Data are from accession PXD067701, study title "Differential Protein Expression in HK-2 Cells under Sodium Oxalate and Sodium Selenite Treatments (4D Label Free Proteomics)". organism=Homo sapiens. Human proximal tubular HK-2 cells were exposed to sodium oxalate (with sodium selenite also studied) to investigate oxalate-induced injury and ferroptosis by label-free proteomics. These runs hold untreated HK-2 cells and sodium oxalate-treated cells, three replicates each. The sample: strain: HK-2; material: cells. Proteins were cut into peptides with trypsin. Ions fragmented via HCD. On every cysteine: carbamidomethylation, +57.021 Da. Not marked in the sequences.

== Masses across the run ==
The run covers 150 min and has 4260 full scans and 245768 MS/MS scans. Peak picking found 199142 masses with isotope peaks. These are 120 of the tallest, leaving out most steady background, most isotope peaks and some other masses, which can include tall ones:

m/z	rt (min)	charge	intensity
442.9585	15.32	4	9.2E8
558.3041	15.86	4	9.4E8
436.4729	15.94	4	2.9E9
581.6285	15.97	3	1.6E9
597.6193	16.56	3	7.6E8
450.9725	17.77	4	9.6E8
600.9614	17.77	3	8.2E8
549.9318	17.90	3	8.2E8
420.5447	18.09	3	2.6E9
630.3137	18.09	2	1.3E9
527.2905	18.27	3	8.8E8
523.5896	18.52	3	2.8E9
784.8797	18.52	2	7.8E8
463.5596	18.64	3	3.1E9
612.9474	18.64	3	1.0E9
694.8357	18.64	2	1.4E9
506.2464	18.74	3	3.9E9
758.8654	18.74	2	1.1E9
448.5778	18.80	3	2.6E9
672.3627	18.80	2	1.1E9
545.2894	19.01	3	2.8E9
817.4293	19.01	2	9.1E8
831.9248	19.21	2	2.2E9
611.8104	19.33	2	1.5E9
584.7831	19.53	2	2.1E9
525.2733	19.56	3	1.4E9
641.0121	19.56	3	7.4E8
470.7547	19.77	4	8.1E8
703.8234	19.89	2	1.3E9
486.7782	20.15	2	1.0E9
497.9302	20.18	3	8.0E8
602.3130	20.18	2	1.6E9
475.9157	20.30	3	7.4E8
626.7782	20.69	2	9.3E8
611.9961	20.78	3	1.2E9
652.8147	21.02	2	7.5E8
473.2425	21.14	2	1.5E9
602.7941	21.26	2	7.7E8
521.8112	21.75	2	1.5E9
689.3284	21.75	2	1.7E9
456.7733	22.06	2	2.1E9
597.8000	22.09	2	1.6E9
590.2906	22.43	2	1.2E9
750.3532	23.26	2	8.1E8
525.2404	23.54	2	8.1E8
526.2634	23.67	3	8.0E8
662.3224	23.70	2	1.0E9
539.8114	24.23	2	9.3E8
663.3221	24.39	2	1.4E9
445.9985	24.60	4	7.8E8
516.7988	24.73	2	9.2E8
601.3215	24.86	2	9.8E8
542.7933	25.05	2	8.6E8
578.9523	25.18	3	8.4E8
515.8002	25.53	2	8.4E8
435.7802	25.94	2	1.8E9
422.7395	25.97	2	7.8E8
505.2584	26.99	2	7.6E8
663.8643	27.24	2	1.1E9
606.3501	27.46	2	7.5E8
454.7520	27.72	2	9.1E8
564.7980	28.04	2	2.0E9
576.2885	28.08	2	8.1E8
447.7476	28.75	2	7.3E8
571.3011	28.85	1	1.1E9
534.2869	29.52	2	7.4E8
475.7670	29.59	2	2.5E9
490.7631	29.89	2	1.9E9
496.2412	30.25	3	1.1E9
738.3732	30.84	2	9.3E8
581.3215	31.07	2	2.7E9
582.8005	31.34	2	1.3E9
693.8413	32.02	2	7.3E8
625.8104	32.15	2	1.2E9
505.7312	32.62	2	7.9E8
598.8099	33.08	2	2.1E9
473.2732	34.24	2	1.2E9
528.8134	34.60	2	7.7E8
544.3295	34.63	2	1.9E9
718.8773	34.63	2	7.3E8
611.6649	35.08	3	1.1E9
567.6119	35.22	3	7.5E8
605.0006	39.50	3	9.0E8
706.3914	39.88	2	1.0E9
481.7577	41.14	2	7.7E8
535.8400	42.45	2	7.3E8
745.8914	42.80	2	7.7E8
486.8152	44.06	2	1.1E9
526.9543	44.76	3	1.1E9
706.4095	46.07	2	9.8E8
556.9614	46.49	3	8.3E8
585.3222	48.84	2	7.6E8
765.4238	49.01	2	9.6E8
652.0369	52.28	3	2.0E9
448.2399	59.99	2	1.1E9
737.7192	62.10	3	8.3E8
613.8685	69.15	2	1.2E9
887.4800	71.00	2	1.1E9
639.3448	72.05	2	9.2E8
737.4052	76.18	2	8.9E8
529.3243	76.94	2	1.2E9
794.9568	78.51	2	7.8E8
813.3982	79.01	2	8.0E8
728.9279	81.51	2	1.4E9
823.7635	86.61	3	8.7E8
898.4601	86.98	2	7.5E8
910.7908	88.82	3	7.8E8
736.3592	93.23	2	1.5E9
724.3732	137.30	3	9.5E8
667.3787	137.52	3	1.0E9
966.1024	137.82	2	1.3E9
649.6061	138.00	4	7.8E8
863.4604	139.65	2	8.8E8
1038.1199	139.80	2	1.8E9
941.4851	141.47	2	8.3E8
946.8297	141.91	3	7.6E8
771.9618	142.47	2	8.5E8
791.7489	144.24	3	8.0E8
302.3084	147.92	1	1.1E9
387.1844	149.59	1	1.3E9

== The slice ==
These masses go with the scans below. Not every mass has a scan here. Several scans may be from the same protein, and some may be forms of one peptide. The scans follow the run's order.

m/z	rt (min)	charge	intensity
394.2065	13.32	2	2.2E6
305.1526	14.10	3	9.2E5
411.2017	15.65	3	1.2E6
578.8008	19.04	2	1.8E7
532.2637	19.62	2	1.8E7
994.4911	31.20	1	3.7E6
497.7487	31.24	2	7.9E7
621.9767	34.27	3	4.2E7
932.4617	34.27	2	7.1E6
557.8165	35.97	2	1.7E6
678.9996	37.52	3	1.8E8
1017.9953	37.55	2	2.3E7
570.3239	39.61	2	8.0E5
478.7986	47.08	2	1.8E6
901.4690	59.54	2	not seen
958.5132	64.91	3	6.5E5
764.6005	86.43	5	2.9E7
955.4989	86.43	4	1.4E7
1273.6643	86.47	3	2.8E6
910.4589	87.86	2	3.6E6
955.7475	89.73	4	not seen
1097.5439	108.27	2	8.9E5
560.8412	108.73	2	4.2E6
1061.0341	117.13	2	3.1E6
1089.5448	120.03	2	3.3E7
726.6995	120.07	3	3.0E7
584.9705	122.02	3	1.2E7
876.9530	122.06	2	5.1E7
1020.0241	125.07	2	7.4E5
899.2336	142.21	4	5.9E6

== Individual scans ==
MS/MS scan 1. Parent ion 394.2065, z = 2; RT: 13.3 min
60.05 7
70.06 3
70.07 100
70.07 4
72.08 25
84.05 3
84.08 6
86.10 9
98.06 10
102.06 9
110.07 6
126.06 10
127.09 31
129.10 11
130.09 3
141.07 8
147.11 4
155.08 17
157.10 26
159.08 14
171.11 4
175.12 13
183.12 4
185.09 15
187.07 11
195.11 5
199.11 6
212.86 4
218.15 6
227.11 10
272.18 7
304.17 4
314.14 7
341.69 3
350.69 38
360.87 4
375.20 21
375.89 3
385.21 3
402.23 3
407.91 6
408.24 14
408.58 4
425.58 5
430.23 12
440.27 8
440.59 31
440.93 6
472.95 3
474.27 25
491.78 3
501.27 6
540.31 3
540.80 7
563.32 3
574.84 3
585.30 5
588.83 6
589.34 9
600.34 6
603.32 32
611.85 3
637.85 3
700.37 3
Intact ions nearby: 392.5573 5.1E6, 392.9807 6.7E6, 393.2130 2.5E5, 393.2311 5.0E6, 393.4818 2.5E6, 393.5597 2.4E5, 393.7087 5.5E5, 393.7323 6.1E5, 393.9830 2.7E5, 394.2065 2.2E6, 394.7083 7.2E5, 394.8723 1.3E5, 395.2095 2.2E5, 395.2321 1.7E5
Match: SPEVAER - very strong
Source protein: Heterogeneous nuclear ribonucleoprotein M (HNRNPM, P52272)
Peak assignments:
175.12 y1
304.17 y2
375.20 y3
474.27 y4
603.32 y5
700.37 y6
350.69 y6²⁺
185.09 b2
314.14 b3
585.30 y5-H2O
341.69 y6-H2O²⁺
60.05 a1
157.10 a2
171.11 internal VA
199.11 internal PE-CO
227.11 internal PE
70.07 P immonium
72.08 V immonium
84.05 E-H2O immonium
102.06 E immonium

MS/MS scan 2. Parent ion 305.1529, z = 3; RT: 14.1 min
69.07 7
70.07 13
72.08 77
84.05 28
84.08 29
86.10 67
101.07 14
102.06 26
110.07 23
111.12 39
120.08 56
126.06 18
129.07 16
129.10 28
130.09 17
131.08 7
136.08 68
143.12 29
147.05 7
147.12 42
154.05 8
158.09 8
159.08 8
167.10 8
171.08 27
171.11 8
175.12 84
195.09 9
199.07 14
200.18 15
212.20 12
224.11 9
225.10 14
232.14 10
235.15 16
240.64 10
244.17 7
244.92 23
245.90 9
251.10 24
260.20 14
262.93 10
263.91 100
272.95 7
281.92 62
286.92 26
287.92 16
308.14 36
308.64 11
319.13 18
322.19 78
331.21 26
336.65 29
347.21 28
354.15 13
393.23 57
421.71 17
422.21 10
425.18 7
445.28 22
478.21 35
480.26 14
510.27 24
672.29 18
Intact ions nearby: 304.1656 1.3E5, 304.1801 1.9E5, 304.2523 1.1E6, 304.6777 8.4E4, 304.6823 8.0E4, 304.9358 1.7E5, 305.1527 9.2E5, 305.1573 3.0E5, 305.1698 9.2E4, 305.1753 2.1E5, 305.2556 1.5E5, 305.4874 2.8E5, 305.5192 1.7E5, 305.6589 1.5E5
Match: AGLGHGMDR - very strong
Source protein: Heterogeneous nuclear ribonucleoprotein M (HNRNPM, P52272)
Peak assignments:
175.12 y1
478.21 y4
308.14 y5²⁺
672.29 y6
336.65 y6²⁺
421.71 y8²⁺
129.07 b2
158.09 y1-NH3
101.07 a2
86.10 L/I immonium
110.07 H immonium

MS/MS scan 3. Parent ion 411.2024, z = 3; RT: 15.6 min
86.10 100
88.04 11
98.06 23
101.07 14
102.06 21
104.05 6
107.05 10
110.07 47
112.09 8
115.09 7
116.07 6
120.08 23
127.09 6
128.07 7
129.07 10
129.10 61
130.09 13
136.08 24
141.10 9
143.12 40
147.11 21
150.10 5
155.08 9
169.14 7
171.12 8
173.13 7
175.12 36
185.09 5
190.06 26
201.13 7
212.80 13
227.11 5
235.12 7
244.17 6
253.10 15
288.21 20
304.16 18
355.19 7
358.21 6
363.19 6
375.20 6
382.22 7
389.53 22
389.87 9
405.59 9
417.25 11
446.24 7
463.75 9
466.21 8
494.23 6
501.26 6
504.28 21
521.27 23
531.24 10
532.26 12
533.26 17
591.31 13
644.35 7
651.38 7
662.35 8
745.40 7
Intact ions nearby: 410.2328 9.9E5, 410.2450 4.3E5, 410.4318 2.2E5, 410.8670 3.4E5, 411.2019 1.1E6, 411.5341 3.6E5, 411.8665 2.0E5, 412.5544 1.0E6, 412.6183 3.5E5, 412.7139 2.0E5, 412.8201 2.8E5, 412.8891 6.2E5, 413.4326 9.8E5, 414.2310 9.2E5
Match: GLDHM[Oxidation]ASSIER - very strong
Source protein: Heterogeneous nuclear ribonucleoprotein M (HNRNPM, P52272)
Peak assignments:
175.12 y1
304.16 y2
417.25 y3
504.28 y4
591.31 y5
662.35 y6
531.24 y9²⁺
171.12 b2
644.35 y6-H2O
143.12 a2
86.10 L/I immonium
88.04 D immonium
102.06 E immonium
104.05 M immonium
110.07 H immonium
112.09 R-NH3 immonium

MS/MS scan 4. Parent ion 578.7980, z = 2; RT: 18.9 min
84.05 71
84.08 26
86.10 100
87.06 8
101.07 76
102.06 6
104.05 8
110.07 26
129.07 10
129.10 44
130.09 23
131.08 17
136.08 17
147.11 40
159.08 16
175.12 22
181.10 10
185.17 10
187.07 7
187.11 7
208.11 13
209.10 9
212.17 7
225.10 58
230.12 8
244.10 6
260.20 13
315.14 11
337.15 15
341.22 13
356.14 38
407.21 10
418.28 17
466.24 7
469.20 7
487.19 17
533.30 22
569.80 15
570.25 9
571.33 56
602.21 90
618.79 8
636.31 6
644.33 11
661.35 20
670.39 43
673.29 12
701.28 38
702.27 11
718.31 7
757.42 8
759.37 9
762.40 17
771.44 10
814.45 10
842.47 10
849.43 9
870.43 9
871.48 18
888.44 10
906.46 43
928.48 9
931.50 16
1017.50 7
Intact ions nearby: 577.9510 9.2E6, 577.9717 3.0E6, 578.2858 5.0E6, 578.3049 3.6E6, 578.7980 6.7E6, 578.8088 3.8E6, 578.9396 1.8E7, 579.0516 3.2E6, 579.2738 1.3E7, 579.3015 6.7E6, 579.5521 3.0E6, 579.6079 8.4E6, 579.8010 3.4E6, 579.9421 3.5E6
Match: GGGGGGGSVPGIER - strong
Source protein: Heterogeneous nuclear ribonucleoprotein M (HNRNPM, P52272)
Peak assignments:
175.12 y1
571.33 y5
670.39 y6
757.42 y7
814.45 y8
871.48 y9
928.48 y10
487.19 b8
87.06 a2
84.05 E-H2O immonium
86.10 L/I immonium
102.06 E immonium

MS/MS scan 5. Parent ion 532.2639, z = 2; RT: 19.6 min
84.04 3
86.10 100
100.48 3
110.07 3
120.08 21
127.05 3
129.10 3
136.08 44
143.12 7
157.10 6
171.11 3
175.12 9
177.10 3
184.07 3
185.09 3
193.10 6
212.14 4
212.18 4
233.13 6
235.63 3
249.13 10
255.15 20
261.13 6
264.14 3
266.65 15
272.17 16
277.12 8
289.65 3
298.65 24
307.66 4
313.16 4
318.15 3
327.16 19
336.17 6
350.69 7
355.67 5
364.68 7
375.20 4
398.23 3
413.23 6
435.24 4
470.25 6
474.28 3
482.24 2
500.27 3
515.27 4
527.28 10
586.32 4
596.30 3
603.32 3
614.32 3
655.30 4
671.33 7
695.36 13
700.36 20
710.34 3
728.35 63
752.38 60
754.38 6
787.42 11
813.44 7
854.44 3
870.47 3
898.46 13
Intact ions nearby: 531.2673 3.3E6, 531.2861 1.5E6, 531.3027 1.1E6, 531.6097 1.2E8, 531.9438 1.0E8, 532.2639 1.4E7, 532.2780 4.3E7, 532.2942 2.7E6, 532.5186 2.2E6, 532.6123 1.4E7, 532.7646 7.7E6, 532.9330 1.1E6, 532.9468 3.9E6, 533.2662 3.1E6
Compared with scan 1, this peptide measures about 276.11 Da heavier. Recurring here: that scan's y1, y3, y4, y5, y6 and y6²⁺.
Match: FESPEVAER - strong
Source protein: Heterogeneous nuclear ribonucleoprotein M (HNRNPM, P52272)
Peak assignments:
175.12 y1
375.20 y3
474.28 y4
603.32 y5
700.36 y6
350.69 y6²⁺
787.42 y7
277.12 b2
249.13 a2
336.17 a3
84.04 E-H2O immonium
120.08 F immonium

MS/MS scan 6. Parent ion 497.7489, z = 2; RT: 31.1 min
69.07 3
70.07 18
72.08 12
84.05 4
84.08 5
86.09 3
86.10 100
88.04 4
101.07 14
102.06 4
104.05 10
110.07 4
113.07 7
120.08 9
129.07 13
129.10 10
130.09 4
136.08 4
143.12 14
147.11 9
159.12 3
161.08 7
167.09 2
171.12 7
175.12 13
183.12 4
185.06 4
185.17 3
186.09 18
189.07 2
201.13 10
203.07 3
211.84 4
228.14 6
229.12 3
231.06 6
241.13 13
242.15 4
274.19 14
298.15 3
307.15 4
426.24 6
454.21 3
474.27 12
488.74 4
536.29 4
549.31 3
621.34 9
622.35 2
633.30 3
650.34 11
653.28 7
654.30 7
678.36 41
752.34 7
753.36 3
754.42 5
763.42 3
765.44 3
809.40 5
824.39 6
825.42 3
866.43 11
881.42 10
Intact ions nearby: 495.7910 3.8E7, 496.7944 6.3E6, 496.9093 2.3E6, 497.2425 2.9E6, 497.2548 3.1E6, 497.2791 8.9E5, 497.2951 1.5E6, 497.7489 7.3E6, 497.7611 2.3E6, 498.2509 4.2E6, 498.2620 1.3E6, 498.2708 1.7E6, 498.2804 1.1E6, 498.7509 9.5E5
Match: GAGMGFGLER - very strong
Source protein: Heterogeneous nuclear ribonucleoprotein M (HNRNPM, P52272)
Peak assignments:
175.12 y1
474.27 y4
621.34 y5
678.36 y6
809.40 y7
866.43 y8
129.07 b2
186.09 b3
101.07 a2
488.74 precursor-H2O²⁺
143.12 internal GL-CO
161.08 internal GM-CO
171.12 internal GL
189.07 internal GM
84.05 E-H2O immonium
86.10 L/I immonium
102.06 E immonium
104.05 M immonium
120.08 F immonium

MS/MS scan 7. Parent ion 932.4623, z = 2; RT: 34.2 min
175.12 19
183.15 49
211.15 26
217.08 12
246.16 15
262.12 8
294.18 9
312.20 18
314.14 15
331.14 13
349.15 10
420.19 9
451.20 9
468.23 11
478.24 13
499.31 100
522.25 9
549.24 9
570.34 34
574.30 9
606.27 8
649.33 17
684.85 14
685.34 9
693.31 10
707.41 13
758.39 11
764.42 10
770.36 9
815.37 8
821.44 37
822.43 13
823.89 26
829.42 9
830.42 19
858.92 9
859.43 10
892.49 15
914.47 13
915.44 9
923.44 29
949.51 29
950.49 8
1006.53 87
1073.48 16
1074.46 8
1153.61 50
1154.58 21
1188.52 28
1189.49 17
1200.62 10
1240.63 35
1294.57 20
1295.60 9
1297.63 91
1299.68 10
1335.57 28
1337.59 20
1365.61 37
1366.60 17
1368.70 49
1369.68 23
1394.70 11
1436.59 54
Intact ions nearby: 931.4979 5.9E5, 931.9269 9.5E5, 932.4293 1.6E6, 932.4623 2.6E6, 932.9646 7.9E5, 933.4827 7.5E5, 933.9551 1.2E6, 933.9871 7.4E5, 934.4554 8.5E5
Match: FGGSFAGSFGGAGGHAPGVAR - very strong
Source protein: Heterogeneous nuclear ribonucleoprotein M (HNRNPM, P52272)
Peak assignments:
175.12 y1
246.16 y2
499.31 y5
570.34 y6
707.41 y7
764.42 y8
821.44 y9
892.49 y10
949.51 y11
1006.53 y12
1153.61 y13
1240.63 y14
649.33 y15²⁺
1368.70 y16
684.85 y16²⁺
758.39 y17²⁺
830.42 y19²⁺
858.92 y20²⁺
262.12 b3
349.15 b4
1294.57 b15
1365.61 b16
331.14 b4-H2O
549.24 b6-H2O
606.27 b7-H2O
693.31 b8-H2O
923.44 precursor-H2O²⁺

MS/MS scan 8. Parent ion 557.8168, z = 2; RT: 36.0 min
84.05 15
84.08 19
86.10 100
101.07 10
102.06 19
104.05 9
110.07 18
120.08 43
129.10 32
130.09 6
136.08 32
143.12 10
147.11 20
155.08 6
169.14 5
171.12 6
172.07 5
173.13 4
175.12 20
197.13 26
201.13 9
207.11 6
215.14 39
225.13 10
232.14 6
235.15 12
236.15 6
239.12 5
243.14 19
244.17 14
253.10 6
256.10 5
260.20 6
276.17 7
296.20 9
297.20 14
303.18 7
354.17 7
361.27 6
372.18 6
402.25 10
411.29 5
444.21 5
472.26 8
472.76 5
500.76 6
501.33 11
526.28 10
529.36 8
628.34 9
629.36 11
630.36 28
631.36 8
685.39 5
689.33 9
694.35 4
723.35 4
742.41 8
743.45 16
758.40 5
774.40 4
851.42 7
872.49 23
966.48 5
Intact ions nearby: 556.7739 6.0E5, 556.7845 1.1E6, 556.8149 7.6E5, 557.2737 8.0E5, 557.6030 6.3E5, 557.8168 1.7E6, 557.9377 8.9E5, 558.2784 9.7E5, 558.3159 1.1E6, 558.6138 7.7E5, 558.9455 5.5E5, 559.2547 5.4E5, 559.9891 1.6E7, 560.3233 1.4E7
Match: EIEIEVVQR - very strong
Source protein: Flotillin-2 (FLOT2, Q14254)
Peak assignments:
175.12 y1
303.18 y2
402.25 y3
501.33 y4
630.36 y5
743.45 y6
872.49 y7
243.14 b2
372.18 b3
225.13 b2-H2O
354.17 b3-H2O
102.06 a1
215.14 a2
84.05 E-H2O immonium
86.10 L/I immonium
101.07 Q immonium

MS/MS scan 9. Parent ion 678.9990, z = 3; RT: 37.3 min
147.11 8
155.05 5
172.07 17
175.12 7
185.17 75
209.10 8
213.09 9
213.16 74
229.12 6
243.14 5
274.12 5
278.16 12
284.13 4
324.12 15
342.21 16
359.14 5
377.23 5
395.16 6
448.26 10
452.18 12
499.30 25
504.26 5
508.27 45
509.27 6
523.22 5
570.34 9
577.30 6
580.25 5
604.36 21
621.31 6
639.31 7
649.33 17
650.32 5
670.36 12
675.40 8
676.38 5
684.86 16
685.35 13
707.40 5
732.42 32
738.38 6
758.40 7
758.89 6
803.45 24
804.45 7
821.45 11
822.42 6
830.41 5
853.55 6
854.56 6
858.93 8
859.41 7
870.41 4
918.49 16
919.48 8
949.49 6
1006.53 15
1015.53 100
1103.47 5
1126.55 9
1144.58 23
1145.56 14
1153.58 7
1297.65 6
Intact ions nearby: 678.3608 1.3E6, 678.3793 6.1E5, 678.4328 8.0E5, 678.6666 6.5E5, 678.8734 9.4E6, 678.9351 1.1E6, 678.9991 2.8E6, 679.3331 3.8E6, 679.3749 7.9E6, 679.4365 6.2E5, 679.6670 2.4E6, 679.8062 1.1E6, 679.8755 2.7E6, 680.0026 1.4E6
Relative to scan 7, this peptide measures about 171.07 Da heavier. Recurring here: that scan's y7, y9, y11, y12, y15²⁺, y16²⁺, y19²⁺ and y20²⁺.
Match: GNFGGSFAGSFGGAGGHAPGVAR - very strong
Source protein: Heterogeneous nuclear ribonucleoprotein M (HNRNPM, P52272)
Peak assignments:
175.12 y1
499.30 y5
570.34 y6
707.40 y7
821.45 y9
949.49 y11
1006.53 y12
1153.58 y13
577.30 y13²⁺
1297.65 y15
649.33 y15²⁺
684.86 y16²⁺
830.41 y19²⁺
858.93 y20²⁺
172.07 b2
155.05 b2-NH3
359.14 b4-NH3

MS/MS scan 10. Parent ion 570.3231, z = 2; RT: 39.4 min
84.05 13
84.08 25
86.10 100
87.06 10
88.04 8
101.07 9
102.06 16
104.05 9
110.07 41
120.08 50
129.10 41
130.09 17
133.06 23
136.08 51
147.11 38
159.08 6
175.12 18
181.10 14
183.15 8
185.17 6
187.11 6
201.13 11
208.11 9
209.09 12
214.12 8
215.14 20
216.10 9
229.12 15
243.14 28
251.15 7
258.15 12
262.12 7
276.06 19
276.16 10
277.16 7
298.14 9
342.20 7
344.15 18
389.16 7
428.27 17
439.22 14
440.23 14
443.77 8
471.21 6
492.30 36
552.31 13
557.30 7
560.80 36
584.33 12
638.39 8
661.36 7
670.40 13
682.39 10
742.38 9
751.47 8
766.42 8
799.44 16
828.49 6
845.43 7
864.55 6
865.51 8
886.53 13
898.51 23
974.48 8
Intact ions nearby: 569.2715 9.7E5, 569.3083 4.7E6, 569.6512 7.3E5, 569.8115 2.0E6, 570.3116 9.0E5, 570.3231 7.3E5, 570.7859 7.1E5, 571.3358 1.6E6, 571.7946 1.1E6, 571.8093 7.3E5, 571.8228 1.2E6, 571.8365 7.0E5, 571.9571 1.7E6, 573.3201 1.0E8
Match: not identified

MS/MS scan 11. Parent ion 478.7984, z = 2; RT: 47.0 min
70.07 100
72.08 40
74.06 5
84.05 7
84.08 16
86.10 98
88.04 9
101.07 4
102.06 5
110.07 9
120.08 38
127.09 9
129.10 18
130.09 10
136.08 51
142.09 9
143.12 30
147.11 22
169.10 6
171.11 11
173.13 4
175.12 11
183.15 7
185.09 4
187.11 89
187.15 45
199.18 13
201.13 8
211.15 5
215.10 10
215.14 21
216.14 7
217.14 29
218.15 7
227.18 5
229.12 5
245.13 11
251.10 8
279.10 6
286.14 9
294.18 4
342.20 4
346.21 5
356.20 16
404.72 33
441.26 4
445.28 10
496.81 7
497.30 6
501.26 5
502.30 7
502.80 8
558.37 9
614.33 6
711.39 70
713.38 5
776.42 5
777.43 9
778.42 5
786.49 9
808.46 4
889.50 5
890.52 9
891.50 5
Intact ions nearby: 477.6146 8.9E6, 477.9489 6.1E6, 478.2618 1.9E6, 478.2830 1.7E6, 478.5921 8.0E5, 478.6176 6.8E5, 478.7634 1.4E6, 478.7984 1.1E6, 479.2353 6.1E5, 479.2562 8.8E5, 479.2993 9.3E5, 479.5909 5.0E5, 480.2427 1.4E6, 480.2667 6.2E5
Match: GLDLIVQAK - strong
Source protein: Probable ATP-dependent RNA helicase DDX20 (DDX20, Q9UHI6)
Peak assignments:
147.11 y1
346.21 y3
445.28 y4
558.37 y5
786.49 y7
171.11 b2
286.14 b3
129.10 y1-H2O
130.09 y1-NH3
201.13 y2-NH3
143.12 a2
342.20 internal LDL
72.08 V immonium
84.05 Q-NH3 immonium
84.08 K-NH3 immonium
86.10 L/I immonium
88.04 D immonium
101.07 Q immonium

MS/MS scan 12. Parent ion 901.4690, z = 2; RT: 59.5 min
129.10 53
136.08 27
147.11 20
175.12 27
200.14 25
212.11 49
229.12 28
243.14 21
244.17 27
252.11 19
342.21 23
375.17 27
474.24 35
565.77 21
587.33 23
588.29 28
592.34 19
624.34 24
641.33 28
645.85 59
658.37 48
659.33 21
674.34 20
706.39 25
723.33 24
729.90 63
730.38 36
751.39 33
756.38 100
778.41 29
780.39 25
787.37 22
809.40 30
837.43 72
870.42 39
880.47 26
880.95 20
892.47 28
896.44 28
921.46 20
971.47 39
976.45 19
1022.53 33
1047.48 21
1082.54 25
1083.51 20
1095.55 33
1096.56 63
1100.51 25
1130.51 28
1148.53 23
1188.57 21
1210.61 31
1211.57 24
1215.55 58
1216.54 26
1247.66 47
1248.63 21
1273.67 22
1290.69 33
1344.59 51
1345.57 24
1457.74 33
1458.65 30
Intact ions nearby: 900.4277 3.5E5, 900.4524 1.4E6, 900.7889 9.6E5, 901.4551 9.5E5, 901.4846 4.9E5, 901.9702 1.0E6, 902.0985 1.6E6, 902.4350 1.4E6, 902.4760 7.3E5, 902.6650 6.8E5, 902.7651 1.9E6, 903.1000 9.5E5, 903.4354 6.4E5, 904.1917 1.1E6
Match: VELLHNPAFCSLATTK with an M+1 precursor - very weak; or VELLHN[Deamidated]PAFCSLATTK - very weak
Source protein: Complement C3 (C3, P01024), if the peptide is right
Peak assignments, assuming the first:
147.11 y1
780.39 y7
1095.55 y10
730.38 y13²⁺
229.12 b2
342.21 b3
592.34 b5
706.39 b6
129.10 y1-H2O
778.41 y14-NH3²⁺
892.47 precursor-NH3²⁺
1096.56 y10 13C

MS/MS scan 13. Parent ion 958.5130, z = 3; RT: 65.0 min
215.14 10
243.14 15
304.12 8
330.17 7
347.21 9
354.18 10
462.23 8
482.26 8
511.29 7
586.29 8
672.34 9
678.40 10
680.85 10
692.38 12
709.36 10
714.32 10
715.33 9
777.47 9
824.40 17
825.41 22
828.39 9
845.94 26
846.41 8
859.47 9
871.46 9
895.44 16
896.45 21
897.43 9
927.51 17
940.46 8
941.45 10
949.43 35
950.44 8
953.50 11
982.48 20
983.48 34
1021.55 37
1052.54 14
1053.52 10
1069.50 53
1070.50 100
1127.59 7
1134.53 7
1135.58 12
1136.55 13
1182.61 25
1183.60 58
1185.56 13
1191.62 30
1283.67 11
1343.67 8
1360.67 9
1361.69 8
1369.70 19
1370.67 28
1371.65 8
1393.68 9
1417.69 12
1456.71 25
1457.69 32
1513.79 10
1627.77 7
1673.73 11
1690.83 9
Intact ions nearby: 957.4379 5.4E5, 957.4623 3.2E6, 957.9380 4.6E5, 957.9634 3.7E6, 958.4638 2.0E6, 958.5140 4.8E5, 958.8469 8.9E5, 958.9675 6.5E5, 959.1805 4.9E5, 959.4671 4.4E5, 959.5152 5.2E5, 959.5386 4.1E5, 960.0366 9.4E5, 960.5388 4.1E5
Match: PQQLPHGLGGIGMGLGPGGQPIDANHLNK - weak
Source protein: Heterogeneous nuclear ribonucleoprotein M (HNRNPM, P52272), if the peptide is right
Peak assignments:
1021.55 y9
680.85 y13²⁺
709.36 y14²⁺
354.18 b3
1343.67 b14
672.34 b14²⁺
1513.79 b16

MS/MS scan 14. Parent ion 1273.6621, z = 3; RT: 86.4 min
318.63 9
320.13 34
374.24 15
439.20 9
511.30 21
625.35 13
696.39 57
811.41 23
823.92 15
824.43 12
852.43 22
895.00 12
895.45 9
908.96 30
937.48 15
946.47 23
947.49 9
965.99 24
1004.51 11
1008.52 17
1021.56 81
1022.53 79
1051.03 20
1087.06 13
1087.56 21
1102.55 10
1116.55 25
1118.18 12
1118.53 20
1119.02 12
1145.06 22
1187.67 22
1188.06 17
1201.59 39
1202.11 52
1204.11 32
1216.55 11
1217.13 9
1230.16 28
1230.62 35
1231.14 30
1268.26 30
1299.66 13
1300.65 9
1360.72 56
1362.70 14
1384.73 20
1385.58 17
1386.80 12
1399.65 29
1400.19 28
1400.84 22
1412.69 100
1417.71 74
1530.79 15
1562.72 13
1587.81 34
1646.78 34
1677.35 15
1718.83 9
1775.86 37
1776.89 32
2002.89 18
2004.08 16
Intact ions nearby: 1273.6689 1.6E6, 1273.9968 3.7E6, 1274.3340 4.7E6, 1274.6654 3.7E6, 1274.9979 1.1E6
Match: GDFFPPERPQQLPHGLGGIGMGLGPGGQPIDANHLNK - very strong
Source protein: Heterogeneous nuclear ribonucleoprotein M (HNRNPM, P52272)
Peak assignments:
374.24 y3
511.30 y4
625.35 y5
696.39 y6
811.41 y7
1021.56 y9
1360.72 y13
1417.71 y14
1530.79 y15
1587.81 y16
1718.83 y17
1775.86 y18
1087.06 y23²⁺
1204.11 y25²⁺
320.13 b3
1412.69 b12
1646.78 b14
823.92 b14²⁺
852.43 b15²⁺
908.96 b16²⁺
937.48 b17²⁺
965.99 b18²⁺
1022.53 b19²⁺
1051.03 b20²⁺
1116.55 b21²⁺
1145.06 b22²⁺
1201.59 b23²⁺
1004.51 y9-NH3
1087.56 y23²⁺ 13C

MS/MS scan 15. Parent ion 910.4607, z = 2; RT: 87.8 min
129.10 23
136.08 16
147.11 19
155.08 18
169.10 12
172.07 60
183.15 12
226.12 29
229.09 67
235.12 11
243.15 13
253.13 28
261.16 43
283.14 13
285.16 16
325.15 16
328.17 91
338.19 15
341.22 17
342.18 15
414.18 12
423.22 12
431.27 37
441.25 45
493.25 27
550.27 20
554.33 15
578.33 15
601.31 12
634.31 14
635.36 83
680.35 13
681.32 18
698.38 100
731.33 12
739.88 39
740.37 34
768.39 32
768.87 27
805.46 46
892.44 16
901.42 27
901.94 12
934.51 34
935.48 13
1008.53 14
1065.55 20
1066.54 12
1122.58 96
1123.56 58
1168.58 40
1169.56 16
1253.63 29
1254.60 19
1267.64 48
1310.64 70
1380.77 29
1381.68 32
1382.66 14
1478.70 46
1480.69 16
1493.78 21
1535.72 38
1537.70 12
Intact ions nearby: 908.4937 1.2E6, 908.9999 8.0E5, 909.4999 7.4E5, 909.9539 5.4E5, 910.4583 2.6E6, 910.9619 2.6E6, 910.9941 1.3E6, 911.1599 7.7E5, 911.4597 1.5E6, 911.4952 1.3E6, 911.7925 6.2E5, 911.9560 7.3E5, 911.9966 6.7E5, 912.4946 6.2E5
Match: GNIGPAGMGMEGIGFGINK - very strong
Source protein: Heterogeneous nuclear ribonucleoprotein M (HNRNPM, P52272)
Peak assignments:
147.11 y1
261.16 y2
431.27 y4
578.33 y5
635.36 y6
805.46 y8
934.51 y9
1065.55 y10
1122.58 y11
1253.63 y12
1310.64 y13
1381.68 y14
739.88 y15²⁺
768.39 y16²⁺
172.07 b2
285.16 b3
342.18 b4
129.10 y1-H2O
243.15 y2-H2O
325.15 b4-NH3
493.25 b6-NH3
550.27 b7-NH3
681.32 b8-NH3
901.94 precursor-NH3²⁺
155.08 internal GP
169.10 internal PA
226.12 internal GPA
283.14 internal GPAG
414.18 internal PAGMG

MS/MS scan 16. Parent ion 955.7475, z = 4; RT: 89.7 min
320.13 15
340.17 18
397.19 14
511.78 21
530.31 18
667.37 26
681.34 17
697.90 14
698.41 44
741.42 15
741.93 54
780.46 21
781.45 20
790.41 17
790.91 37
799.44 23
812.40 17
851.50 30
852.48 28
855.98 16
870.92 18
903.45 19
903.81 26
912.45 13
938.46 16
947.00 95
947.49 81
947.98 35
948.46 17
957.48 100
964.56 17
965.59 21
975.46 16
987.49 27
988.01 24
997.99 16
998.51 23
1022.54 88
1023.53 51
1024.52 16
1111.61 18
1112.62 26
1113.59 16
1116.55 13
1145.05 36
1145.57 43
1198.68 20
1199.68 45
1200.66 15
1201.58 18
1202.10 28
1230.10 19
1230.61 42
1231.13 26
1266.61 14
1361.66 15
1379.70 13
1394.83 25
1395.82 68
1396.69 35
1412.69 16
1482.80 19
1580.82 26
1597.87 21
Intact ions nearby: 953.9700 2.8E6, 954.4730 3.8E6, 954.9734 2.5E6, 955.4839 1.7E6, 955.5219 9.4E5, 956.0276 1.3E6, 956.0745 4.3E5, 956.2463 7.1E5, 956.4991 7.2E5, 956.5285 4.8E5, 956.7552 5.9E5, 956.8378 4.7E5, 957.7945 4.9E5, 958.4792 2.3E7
Match: GDFFPPERPQQLPHGLGGIGMGLGPGGQPIDANHLN[Deamidated]K - very weak; or GDFFPPERPQQLPHGLGGIGMGLGPGGQPIDAN[Deamidated]HLNK - very weak
Source protein: Heterogeneous nuclear ribonucleoprotein M (HNRNPM, P52272), if the peptide is right
Peak assignments, assuming the first:
812.40 y7
1022.54 y9
511.78 y9²⁺
1361.66 y13
681.34 y13²⁺
320.13 b3
1412.69 b12
1116.55 b21²⁺
1145.05 b22²⁺
1201.58 b23²⁺
1230.10 b24²⁺
957.48 b18-NH3²⁺
1230.61 b24²⁺ 13C

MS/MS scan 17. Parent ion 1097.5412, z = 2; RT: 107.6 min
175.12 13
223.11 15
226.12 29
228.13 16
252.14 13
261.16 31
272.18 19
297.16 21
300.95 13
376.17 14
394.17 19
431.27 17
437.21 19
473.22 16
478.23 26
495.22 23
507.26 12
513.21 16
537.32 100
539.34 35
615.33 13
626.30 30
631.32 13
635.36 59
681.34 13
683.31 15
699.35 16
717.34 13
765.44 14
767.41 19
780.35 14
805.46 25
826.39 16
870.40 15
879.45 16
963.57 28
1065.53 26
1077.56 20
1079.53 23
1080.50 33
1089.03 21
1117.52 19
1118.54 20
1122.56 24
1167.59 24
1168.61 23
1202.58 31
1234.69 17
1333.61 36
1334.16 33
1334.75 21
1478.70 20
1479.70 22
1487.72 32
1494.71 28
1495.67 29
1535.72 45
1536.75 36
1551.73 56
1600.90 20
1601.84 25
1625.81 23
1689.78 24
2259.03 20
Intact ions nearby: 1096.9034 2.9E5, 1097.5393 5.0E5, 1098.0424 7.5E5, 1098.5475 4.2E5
Relative to scan 15, this peptide measures about 374.16 Da heavier. Recurring here: that scan's y2, y4, y6, y8, y10 and y11.
Match: GIGMGNIGPAGM[Oxidation]GMEGIGFGINK - strong
Source protein: Heterogeneous nuclear ribonucleoprotein M (HNRNPM, P52272)
Peak assignments:
261.16 y2
431.27 y4
635.36 y6
805.46 y8
1065.53 y10
1122.56 y11
1494.71 y15
1551.73 y16
228.13 b3
513.21 b6-NH3
626.30 b7-NH3
683.31 b8-NH3
1089.03 precursor-NH3²⁺
226.12 internal GPA

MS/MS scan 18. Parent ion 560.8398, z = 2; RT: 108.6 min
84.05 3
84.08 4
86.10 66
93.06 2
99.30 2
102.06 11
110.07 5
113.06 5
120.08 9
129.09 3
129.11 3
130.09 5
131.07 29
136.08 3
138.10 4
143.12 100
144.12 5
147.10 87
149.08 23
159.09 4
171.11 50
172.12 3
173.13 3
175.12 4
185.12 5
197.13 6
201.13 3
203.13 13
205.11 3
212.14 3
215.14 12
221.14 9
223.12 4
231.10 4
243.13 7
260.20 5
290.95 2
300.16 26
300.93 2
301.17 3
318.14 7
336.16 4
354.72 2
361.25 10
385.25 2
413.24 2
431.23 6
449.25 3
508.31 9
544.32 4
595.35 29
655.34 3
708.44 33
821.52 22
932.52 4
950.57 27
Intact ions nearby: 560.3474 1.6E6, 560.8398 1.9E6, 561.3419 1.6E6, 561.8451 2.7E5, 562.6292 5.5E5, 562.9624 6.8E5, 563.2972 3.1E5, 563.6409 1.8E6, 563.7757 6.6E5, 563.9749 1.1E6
Match: GIEILSFTIK - very strong
Source protein: Flotillin-2 (FLOT2, Q14254)
Peak assignments:
260.20 y2
361.25 y3
508.31 y4
595.35 y5
708.44 y6
354.72 y6²⁺
821.52 y7
950.57 y8
171.11 b2
300.16 b3
413.24 b4
130.09 y1-NH3
143.12 a2
385.25 a4
173.13 internal LS-CO
197.13 internal TI-H2O
201.13 internal LS
215.14 internal TI
243.13 internal IE
336.16 internal SFT
84.05 E-H2O immonium
84.08 K-NH3 immonium
86.10 L/I immonium
102.06 E immonium
120.08 F immonium
144.12 a2 13C
172.12 b2 13C

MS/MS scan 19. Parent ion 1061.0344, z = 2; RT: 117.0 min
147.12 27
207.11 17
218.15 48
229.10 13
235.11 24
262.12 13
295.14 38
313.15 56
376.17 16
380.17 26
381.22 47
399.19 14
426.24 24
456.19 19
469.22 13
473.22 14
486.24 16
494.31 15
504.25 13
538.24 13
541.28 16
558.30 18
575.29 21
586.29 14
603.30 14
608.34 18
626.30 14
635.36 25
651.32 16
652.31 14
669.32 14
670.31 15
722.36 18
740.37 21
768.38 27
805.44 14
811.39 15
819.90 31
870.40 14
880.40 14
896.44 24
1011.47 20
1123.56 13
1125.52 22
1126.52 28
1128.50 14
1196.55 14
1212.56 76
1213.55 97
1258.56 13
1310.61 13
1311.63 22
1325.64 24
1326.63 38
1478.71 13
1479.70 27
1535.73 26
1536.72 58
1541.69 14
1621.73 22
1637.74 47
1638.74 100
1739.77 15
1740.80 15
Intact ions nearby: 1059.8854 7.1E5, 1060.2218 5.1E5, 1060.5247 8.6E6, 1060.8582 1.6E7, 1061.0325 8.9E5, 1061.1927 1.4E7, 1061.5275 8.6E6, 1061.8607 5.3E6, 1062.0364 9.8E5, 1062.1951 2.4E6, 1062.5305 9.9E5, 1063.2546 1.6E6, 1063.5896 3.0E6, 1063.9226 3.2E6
Compared with scan 15, this peptide measures about 301.15 Da heavier. Shared peaks include that scan's y1, y6 and y16²⁺. Moved by the same mass: that scan's b2 to 473.22 (b5 here), b3 to 586.29 (b6 here).
Match: IGMGNIGPAGMGMEGIGFGINK - moderate
Source protein: Heterogeneous nuclear ribonucleoprotein M (HNRNPM, P52272), if the peptide is right
Peak assignments:
147.12 y1
635.36 y6
805.44 y8
1310.61 y13
1478.71 y15
1535.73 y16
768.38 y16²⁺
473.22 b5
586.29 b6
740.37 b8
456.19 b5-NH3
626.30 b7-NH3
722.36 b8-H2O

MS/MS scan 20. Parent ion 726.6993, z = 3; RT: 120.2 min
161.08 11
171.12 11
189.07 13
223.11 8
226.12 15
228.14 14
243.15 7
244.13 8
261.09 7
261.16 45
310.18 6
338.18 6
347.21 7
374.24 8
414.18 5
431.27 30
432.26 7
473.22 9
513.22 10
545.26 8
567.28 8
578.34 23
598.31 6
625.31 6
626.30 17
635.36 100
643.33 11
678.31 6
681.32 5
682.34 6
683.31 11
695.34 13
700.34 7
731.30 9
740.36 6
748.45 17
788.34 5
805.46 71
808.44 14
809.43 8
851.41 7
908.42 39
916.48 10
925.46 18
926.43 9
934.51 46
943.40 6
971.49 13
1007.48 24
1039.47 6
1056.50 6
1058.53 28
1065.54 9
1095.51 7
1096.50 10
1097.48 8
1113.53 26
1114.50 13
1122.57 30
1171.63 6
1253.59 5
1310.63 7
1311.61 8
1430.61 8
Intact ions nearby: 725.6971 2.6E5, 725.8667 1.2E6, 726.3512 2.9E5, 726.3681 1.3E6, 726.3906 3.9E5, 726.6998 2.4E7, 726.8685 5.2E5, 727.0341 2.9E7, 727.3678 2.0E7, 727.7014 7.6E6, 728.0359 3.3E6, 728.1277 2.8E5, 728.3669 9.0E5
Relative to scan 17, this peptide measures about 15.99 Da lighter. Recurring here: scan 17's b3, y2, y4, y6, y8, y10 and y11.
Match: GIGMGNIGPAGMGMEGIGFGINK - very strong
Source protein: Heterogeneous nuclear ribonucleoprotein M (HNRNPM, P52272)
Peak assignments:
261.16 y2
374.24 y3
431.27 y4
578.34 y5
635.36 y6
748.45 y7
805.46 y8
934.51 y9
1065.54 y10
1122.57 y11
1253.59 y12
1310.63 y13
171.12 b2
228.14 b3
643.33 b7
700.34 b8
925.46 b11
1056.50 b12
1113.53 b13
1430.61 b16
243.15 y2-H2O
244.13 y2-NH3
916.48 y9-H2O
513.22 b6-NH3
625.31 b7-H2O
626.30 b7-NH3
682.34 b8-H2O
683.31 b8-NH3
851.41 b10-NH3
908.42 b11-NH3
1039.47 b12-NH3
1095.51 b13-H2O
1096.50 b13-NH3
161.08 internal GM-CO
189.07 internal GM
226.12 internal GPA
261.09 internal ME
414.18 internal PAGMG

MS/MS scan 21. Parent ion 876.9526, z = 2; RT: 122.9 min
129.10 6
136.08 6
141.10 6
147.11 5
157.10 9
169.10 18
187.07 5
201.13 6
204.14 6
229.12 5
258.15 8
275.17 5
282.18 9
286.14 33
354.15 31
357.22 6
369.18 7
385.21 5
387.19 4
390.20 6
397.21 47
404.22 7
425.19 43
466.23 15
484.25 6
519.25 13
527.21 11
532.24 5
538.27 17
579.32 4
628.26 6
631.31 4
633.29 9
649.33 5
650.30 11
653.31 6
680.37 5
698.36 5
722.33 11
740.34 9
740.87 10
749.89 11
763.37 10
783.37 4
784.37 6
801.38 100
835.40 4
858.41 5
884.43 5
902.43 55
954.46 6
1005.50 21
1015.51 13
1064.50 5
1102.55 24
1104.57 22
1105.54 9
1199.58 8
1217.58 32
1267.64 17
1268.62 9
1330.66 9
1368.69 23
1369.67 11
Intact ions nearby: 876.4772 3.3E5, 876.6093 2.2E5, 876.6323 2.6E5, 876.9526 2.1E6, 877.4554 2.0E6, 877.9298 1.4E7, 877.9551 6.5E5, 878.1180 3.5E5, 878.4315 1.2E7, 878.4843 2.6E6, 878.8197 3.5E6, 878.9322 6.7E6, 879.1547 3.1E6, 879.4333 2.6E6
Match: VGEVTYVELLMDAEGK - very strong
Source protein: Heterogeneous nuclear ribonucleoprotein M (HNRNPM, P52272)
Peak assignments:
147.11 y1
204.14 y2
404.22 y4
519.25 y5
650.30 y6
763.37 y7
1005.50 y9
1104.57 y10
1267.64 y11
1368.69 y12
157.10 b2
286.14 b3
385.21 b4
649.33 b6
387.19 y4-NH3
631.31 b6-H2O
129.10 a2
258.15 a3
357.22 a4
136.08 Y immonium

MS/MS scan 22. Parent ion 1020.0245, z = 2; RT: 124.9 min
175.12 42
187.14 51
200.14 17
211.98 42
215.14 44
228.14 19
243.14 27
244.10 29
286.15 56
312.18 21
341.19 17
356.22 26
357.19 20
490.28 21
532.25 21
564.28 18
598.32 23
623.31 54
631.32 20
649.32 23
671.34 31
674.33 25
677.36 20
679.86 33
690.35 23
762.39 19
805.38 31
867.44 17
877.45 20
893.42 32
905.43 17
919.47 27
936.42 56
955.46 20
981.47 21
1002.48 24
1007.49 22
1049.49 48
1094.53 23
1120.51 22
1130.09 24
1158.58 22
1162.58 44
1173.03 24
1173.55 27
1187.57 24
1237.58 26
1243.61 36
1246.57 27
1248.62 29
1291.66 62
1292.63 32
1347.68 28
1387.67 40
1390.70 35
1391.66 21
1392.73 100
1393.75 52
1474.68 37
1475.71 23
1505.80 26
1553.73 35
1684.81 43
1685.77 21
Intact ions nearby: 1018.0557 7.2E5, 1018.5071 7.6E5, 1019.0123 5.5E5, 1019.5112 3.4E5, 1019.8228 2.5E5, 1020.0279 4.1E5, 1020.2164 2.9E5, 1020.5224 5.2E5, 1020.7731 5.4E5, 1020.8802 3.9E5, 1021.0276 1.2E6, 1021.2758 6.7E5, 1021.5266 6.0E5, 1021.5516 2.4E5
Compared with scan 21, the neutral mass is about 286.14 Da heavier. Recurring here: scan 21's b6. Moved by the same mass: that scan's y2 to 490.28 (y4 here), y4 to 690.35 (y6 here), y5 to 805.38 (y7 here), y6 to 936.42 (y8 here), y10 to 1390.70 (y12 here).
Match: VGEVTYVELLMDAEGK[Carbamyl]SR - strong
Source protein: Heterogeneous nuclear ribonucleoprotein M (HNRNPM, P52272)
Peak assignments:
175.12 y1
490.28 y4
690.35 y6
805.38 y7
936.42 y8
1049.49 y9
1162.58 y10
1390.70 y12
877.45 y15²⁺
649.32 b6
631.32 b6-H2O

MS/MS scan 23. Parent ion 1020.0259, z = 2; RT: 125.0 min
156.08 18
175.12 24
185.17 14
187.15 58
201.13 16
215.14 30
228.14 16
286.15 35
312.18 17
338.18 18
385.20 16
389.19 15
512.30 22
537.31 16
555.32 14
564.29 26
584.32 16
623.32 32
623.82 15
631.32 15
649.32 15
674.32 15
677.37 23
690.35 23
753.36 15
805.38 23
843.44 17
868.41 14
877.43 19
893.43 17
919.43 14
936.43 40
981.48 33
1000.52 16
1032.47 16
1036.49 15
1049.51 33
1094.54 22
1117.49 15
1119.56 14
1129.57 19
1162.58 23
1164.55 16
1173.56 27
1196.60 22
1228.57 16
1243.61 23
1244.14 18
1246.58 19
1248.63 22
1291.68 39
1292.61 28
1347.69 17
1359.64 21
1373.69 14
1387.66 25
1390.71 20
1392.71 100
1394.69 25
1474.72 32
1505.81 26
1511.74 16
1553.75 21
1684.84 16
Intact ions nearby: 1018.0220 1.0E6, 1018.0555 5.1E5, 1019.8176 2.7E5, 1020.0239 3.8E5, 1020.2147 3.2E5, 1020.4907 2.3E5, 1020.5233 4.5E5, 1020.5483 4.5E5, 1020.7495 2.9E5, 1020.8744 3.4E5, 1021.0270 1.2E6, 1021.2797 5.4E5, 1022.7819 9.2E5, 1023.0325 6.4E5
Same precursor as scan 22 and at about the same time. The peaks in common include that scan's b6, y1, y6, y7, y8, y9, y10 and y12.
Match: VGEVTYVELLMDAEGK[Carbamyl]SR - strong
Source protein: Heterogeneous nuclear ribonucleoprotein M (HNRNPM, P52272)
Peak assignments:
175.12 y1
690.35 y6
805.38 y7
936.43 y8
1049.51 y9
1162.58 y10
1390.71 y12
1553.75 y13
286.15 b3
385.20 b4
649.32 b6
877.43 b8
1032.47 y9-NH3
1373.69 y12-NH3
631.32 b6-H2O

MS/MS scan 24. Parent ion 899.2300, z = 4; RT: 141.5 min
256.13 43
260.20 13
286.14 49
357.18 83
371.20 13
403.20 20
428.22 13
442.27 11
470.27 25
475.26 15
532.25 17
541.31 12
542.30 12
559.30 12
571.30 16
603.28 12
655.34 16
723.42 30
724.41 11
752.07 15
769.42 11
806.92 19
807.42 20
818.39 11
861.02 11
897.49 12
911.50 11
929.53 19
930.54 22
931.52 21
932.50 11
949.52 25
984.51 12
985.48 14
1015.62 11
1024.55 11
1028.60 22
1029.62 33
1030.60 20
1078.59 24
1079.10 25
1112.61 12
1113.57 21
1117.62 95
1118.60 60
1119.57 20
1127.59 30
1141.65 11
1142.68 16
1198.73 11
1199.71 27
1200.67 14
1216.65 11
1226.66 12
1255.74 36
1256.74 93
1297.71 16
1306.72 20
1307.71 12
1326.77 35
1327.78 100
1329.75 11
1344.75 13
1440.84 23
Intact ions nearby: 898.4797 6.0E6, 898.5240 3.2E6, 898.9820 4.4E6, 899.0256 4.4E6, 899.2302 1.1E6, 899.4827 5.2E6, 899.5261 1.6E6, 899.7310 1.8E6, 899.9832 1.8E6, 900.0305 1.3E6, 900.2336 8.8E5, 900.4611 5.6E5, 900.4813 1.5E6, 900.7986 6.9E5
Match: [Acetyl]-AAAFEASGALAAVATAMPAEHVAVQVPAPEPTPGPVR - strong
Source protein: Probable ATP-dependent RNA helicase DDX20 (DDX20, Q9UHI6)
Peak assignments:
723.42 y7
949.52 y9
475.26 y9²⁺
1117.62 y11
559.30 y11²⁺
1216.65 y12
1344.75 y13
1024.55 y20²⁺
1113.57 y34³⁺
256.13 b3
403.20 b4
532.25 b5
603.28 b6
818.39 b9
931.52 y9-H2O
932.50 y9-NH3
Likely interfering peptide: DVAAIAGGLVDAEALVALK (2+, m/z 898.53): y2 260.20, b3 286.14, b4 357.18, b5 470.27, b6 541.31, y9 929.53, y10 1028.60, y13 1255.74, y14 1326.77

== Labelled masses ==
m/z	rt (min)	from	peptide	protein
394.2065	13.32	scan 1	SPEVAER	HNRNPM
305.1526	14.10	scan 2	AGLGHGMDR	HNRNPM
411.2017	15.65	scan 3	GLDHM[Oxidation]ASSIER	HNRNPM
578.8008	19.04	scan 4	GGGGGGGSVPGIER	HNRNPM
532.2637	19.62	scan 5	FESPEVAER	HNRNPM
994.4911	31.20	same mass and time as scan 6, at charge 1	GAGMGFGLER	HNRNPM
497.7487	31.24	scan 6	GAGMGFGLER	HNRNPM
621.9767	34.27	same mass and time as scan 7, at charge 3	FGGSFAGSFGGAGGHAPGVAR	HNRNPM
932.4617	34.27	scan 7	FGGSFAGSFGGAGGHAPGVAR	HNRNPM
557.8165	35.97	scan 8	EIEIEVVQR	FLOT2
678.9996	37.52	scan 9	GNFGGSFAGSFGGAGGHAPGVAR	HNRNPM
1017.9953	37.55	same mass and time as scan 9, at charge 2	GNFGGSFAGSFGGAGGHAPGVAR	HNRNPM
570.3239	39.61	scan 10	no label	-
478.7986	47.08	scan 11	GLDLIVQAK	DDX20
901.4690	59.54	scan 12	VELLHNPAFCSLATTK with an M+1 precursor (only a guess)	C3, if the peptide is right
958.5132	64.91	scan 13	PQQLPHGLGGIGMGLGPGGQPIDANHLNK (uncertain)	HNRNPM, if the peptide is right
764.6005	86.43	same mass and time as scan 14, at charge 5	GDFFPPERPQQLPHGLGGIGMGLGPGGQPIDANHLNK	HNRNPM
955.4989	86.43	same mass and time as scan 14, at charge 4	GDFFPPERPQQLPHGLGGIGMGLGPGGQPIDANHLNK	HNRNPM
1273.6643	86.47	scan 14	GDFFPPERPQQLPHGLGGIGMGLGPGGQPIDANHLNK	HNRNPM
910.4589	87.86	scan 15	GNIGPAGMGMEGIGFGINK	HNRNPM
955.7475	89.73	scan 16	GDFFPPERPQQLPHGLGGIGMGLGPGGQPIDANHLN[Deamidated]K (only a guess)	HNRNPM, if the peptide is right
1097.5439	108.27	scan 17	GIGMGNIGPAGM[Oxidation]GMEGIGFGINK	HNRNPM
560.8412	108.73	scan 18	GIEILSFTIK	FLOT2
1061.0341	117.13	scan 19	IGMGNIGPAGMGMEGIGFGINK (uncertain)	HNRNPM, if the peptide is right
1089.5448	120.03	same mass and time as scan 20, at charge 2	GIGMGNIGPAGMGMEGIGFGINK	HNRNPM
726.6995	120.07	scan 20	GIGMGNIGPAGMGMEGIGFGINK	HNRNPM
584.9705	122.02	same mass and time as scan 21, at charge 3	VGEVTYVELLMDAEGK	HNRNPM
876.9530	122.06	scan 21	VGEVTYVELLMDAEGK	HNRNPM
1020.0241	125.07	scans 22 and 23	VGEVTYVELLMDAEGK[Carbamyl]SR	HNRNPM
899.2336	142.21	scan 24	[Acetyl]-AAAFEASGALAAVATAMPAEHVAVQVPAPEPTPGPVR	DDX20

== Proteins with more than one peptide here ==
- Scans 1, 2, 3, 4, 5, 6, 7, 9, 14, 15, 17, 20, 21, 22 and 23: 13 peptides of Heterogeneous nuclear ribonucleoprotein M (HNRNPM, P52272). These scans cover residues 95-112, 286-345, 390-403, 421-429, 461-471, 487-496, 628-650 and 699-707 of its 730 residues. Scans 13, 16 and 19 may belong here too.
- Scans 8 and 18: 2 peptides of Flotillin-2 (FLOT2, Q14254). These scans cover residues 146-155 and 256-264 of its 428 residues.
- Scans 11 and 24: 2 peptides of Probable ATP-dependent RNA helicase DDX20 (DDX20, Q9UHI6). These scans cover residues 2-38 and 99-107 of its 824 residues.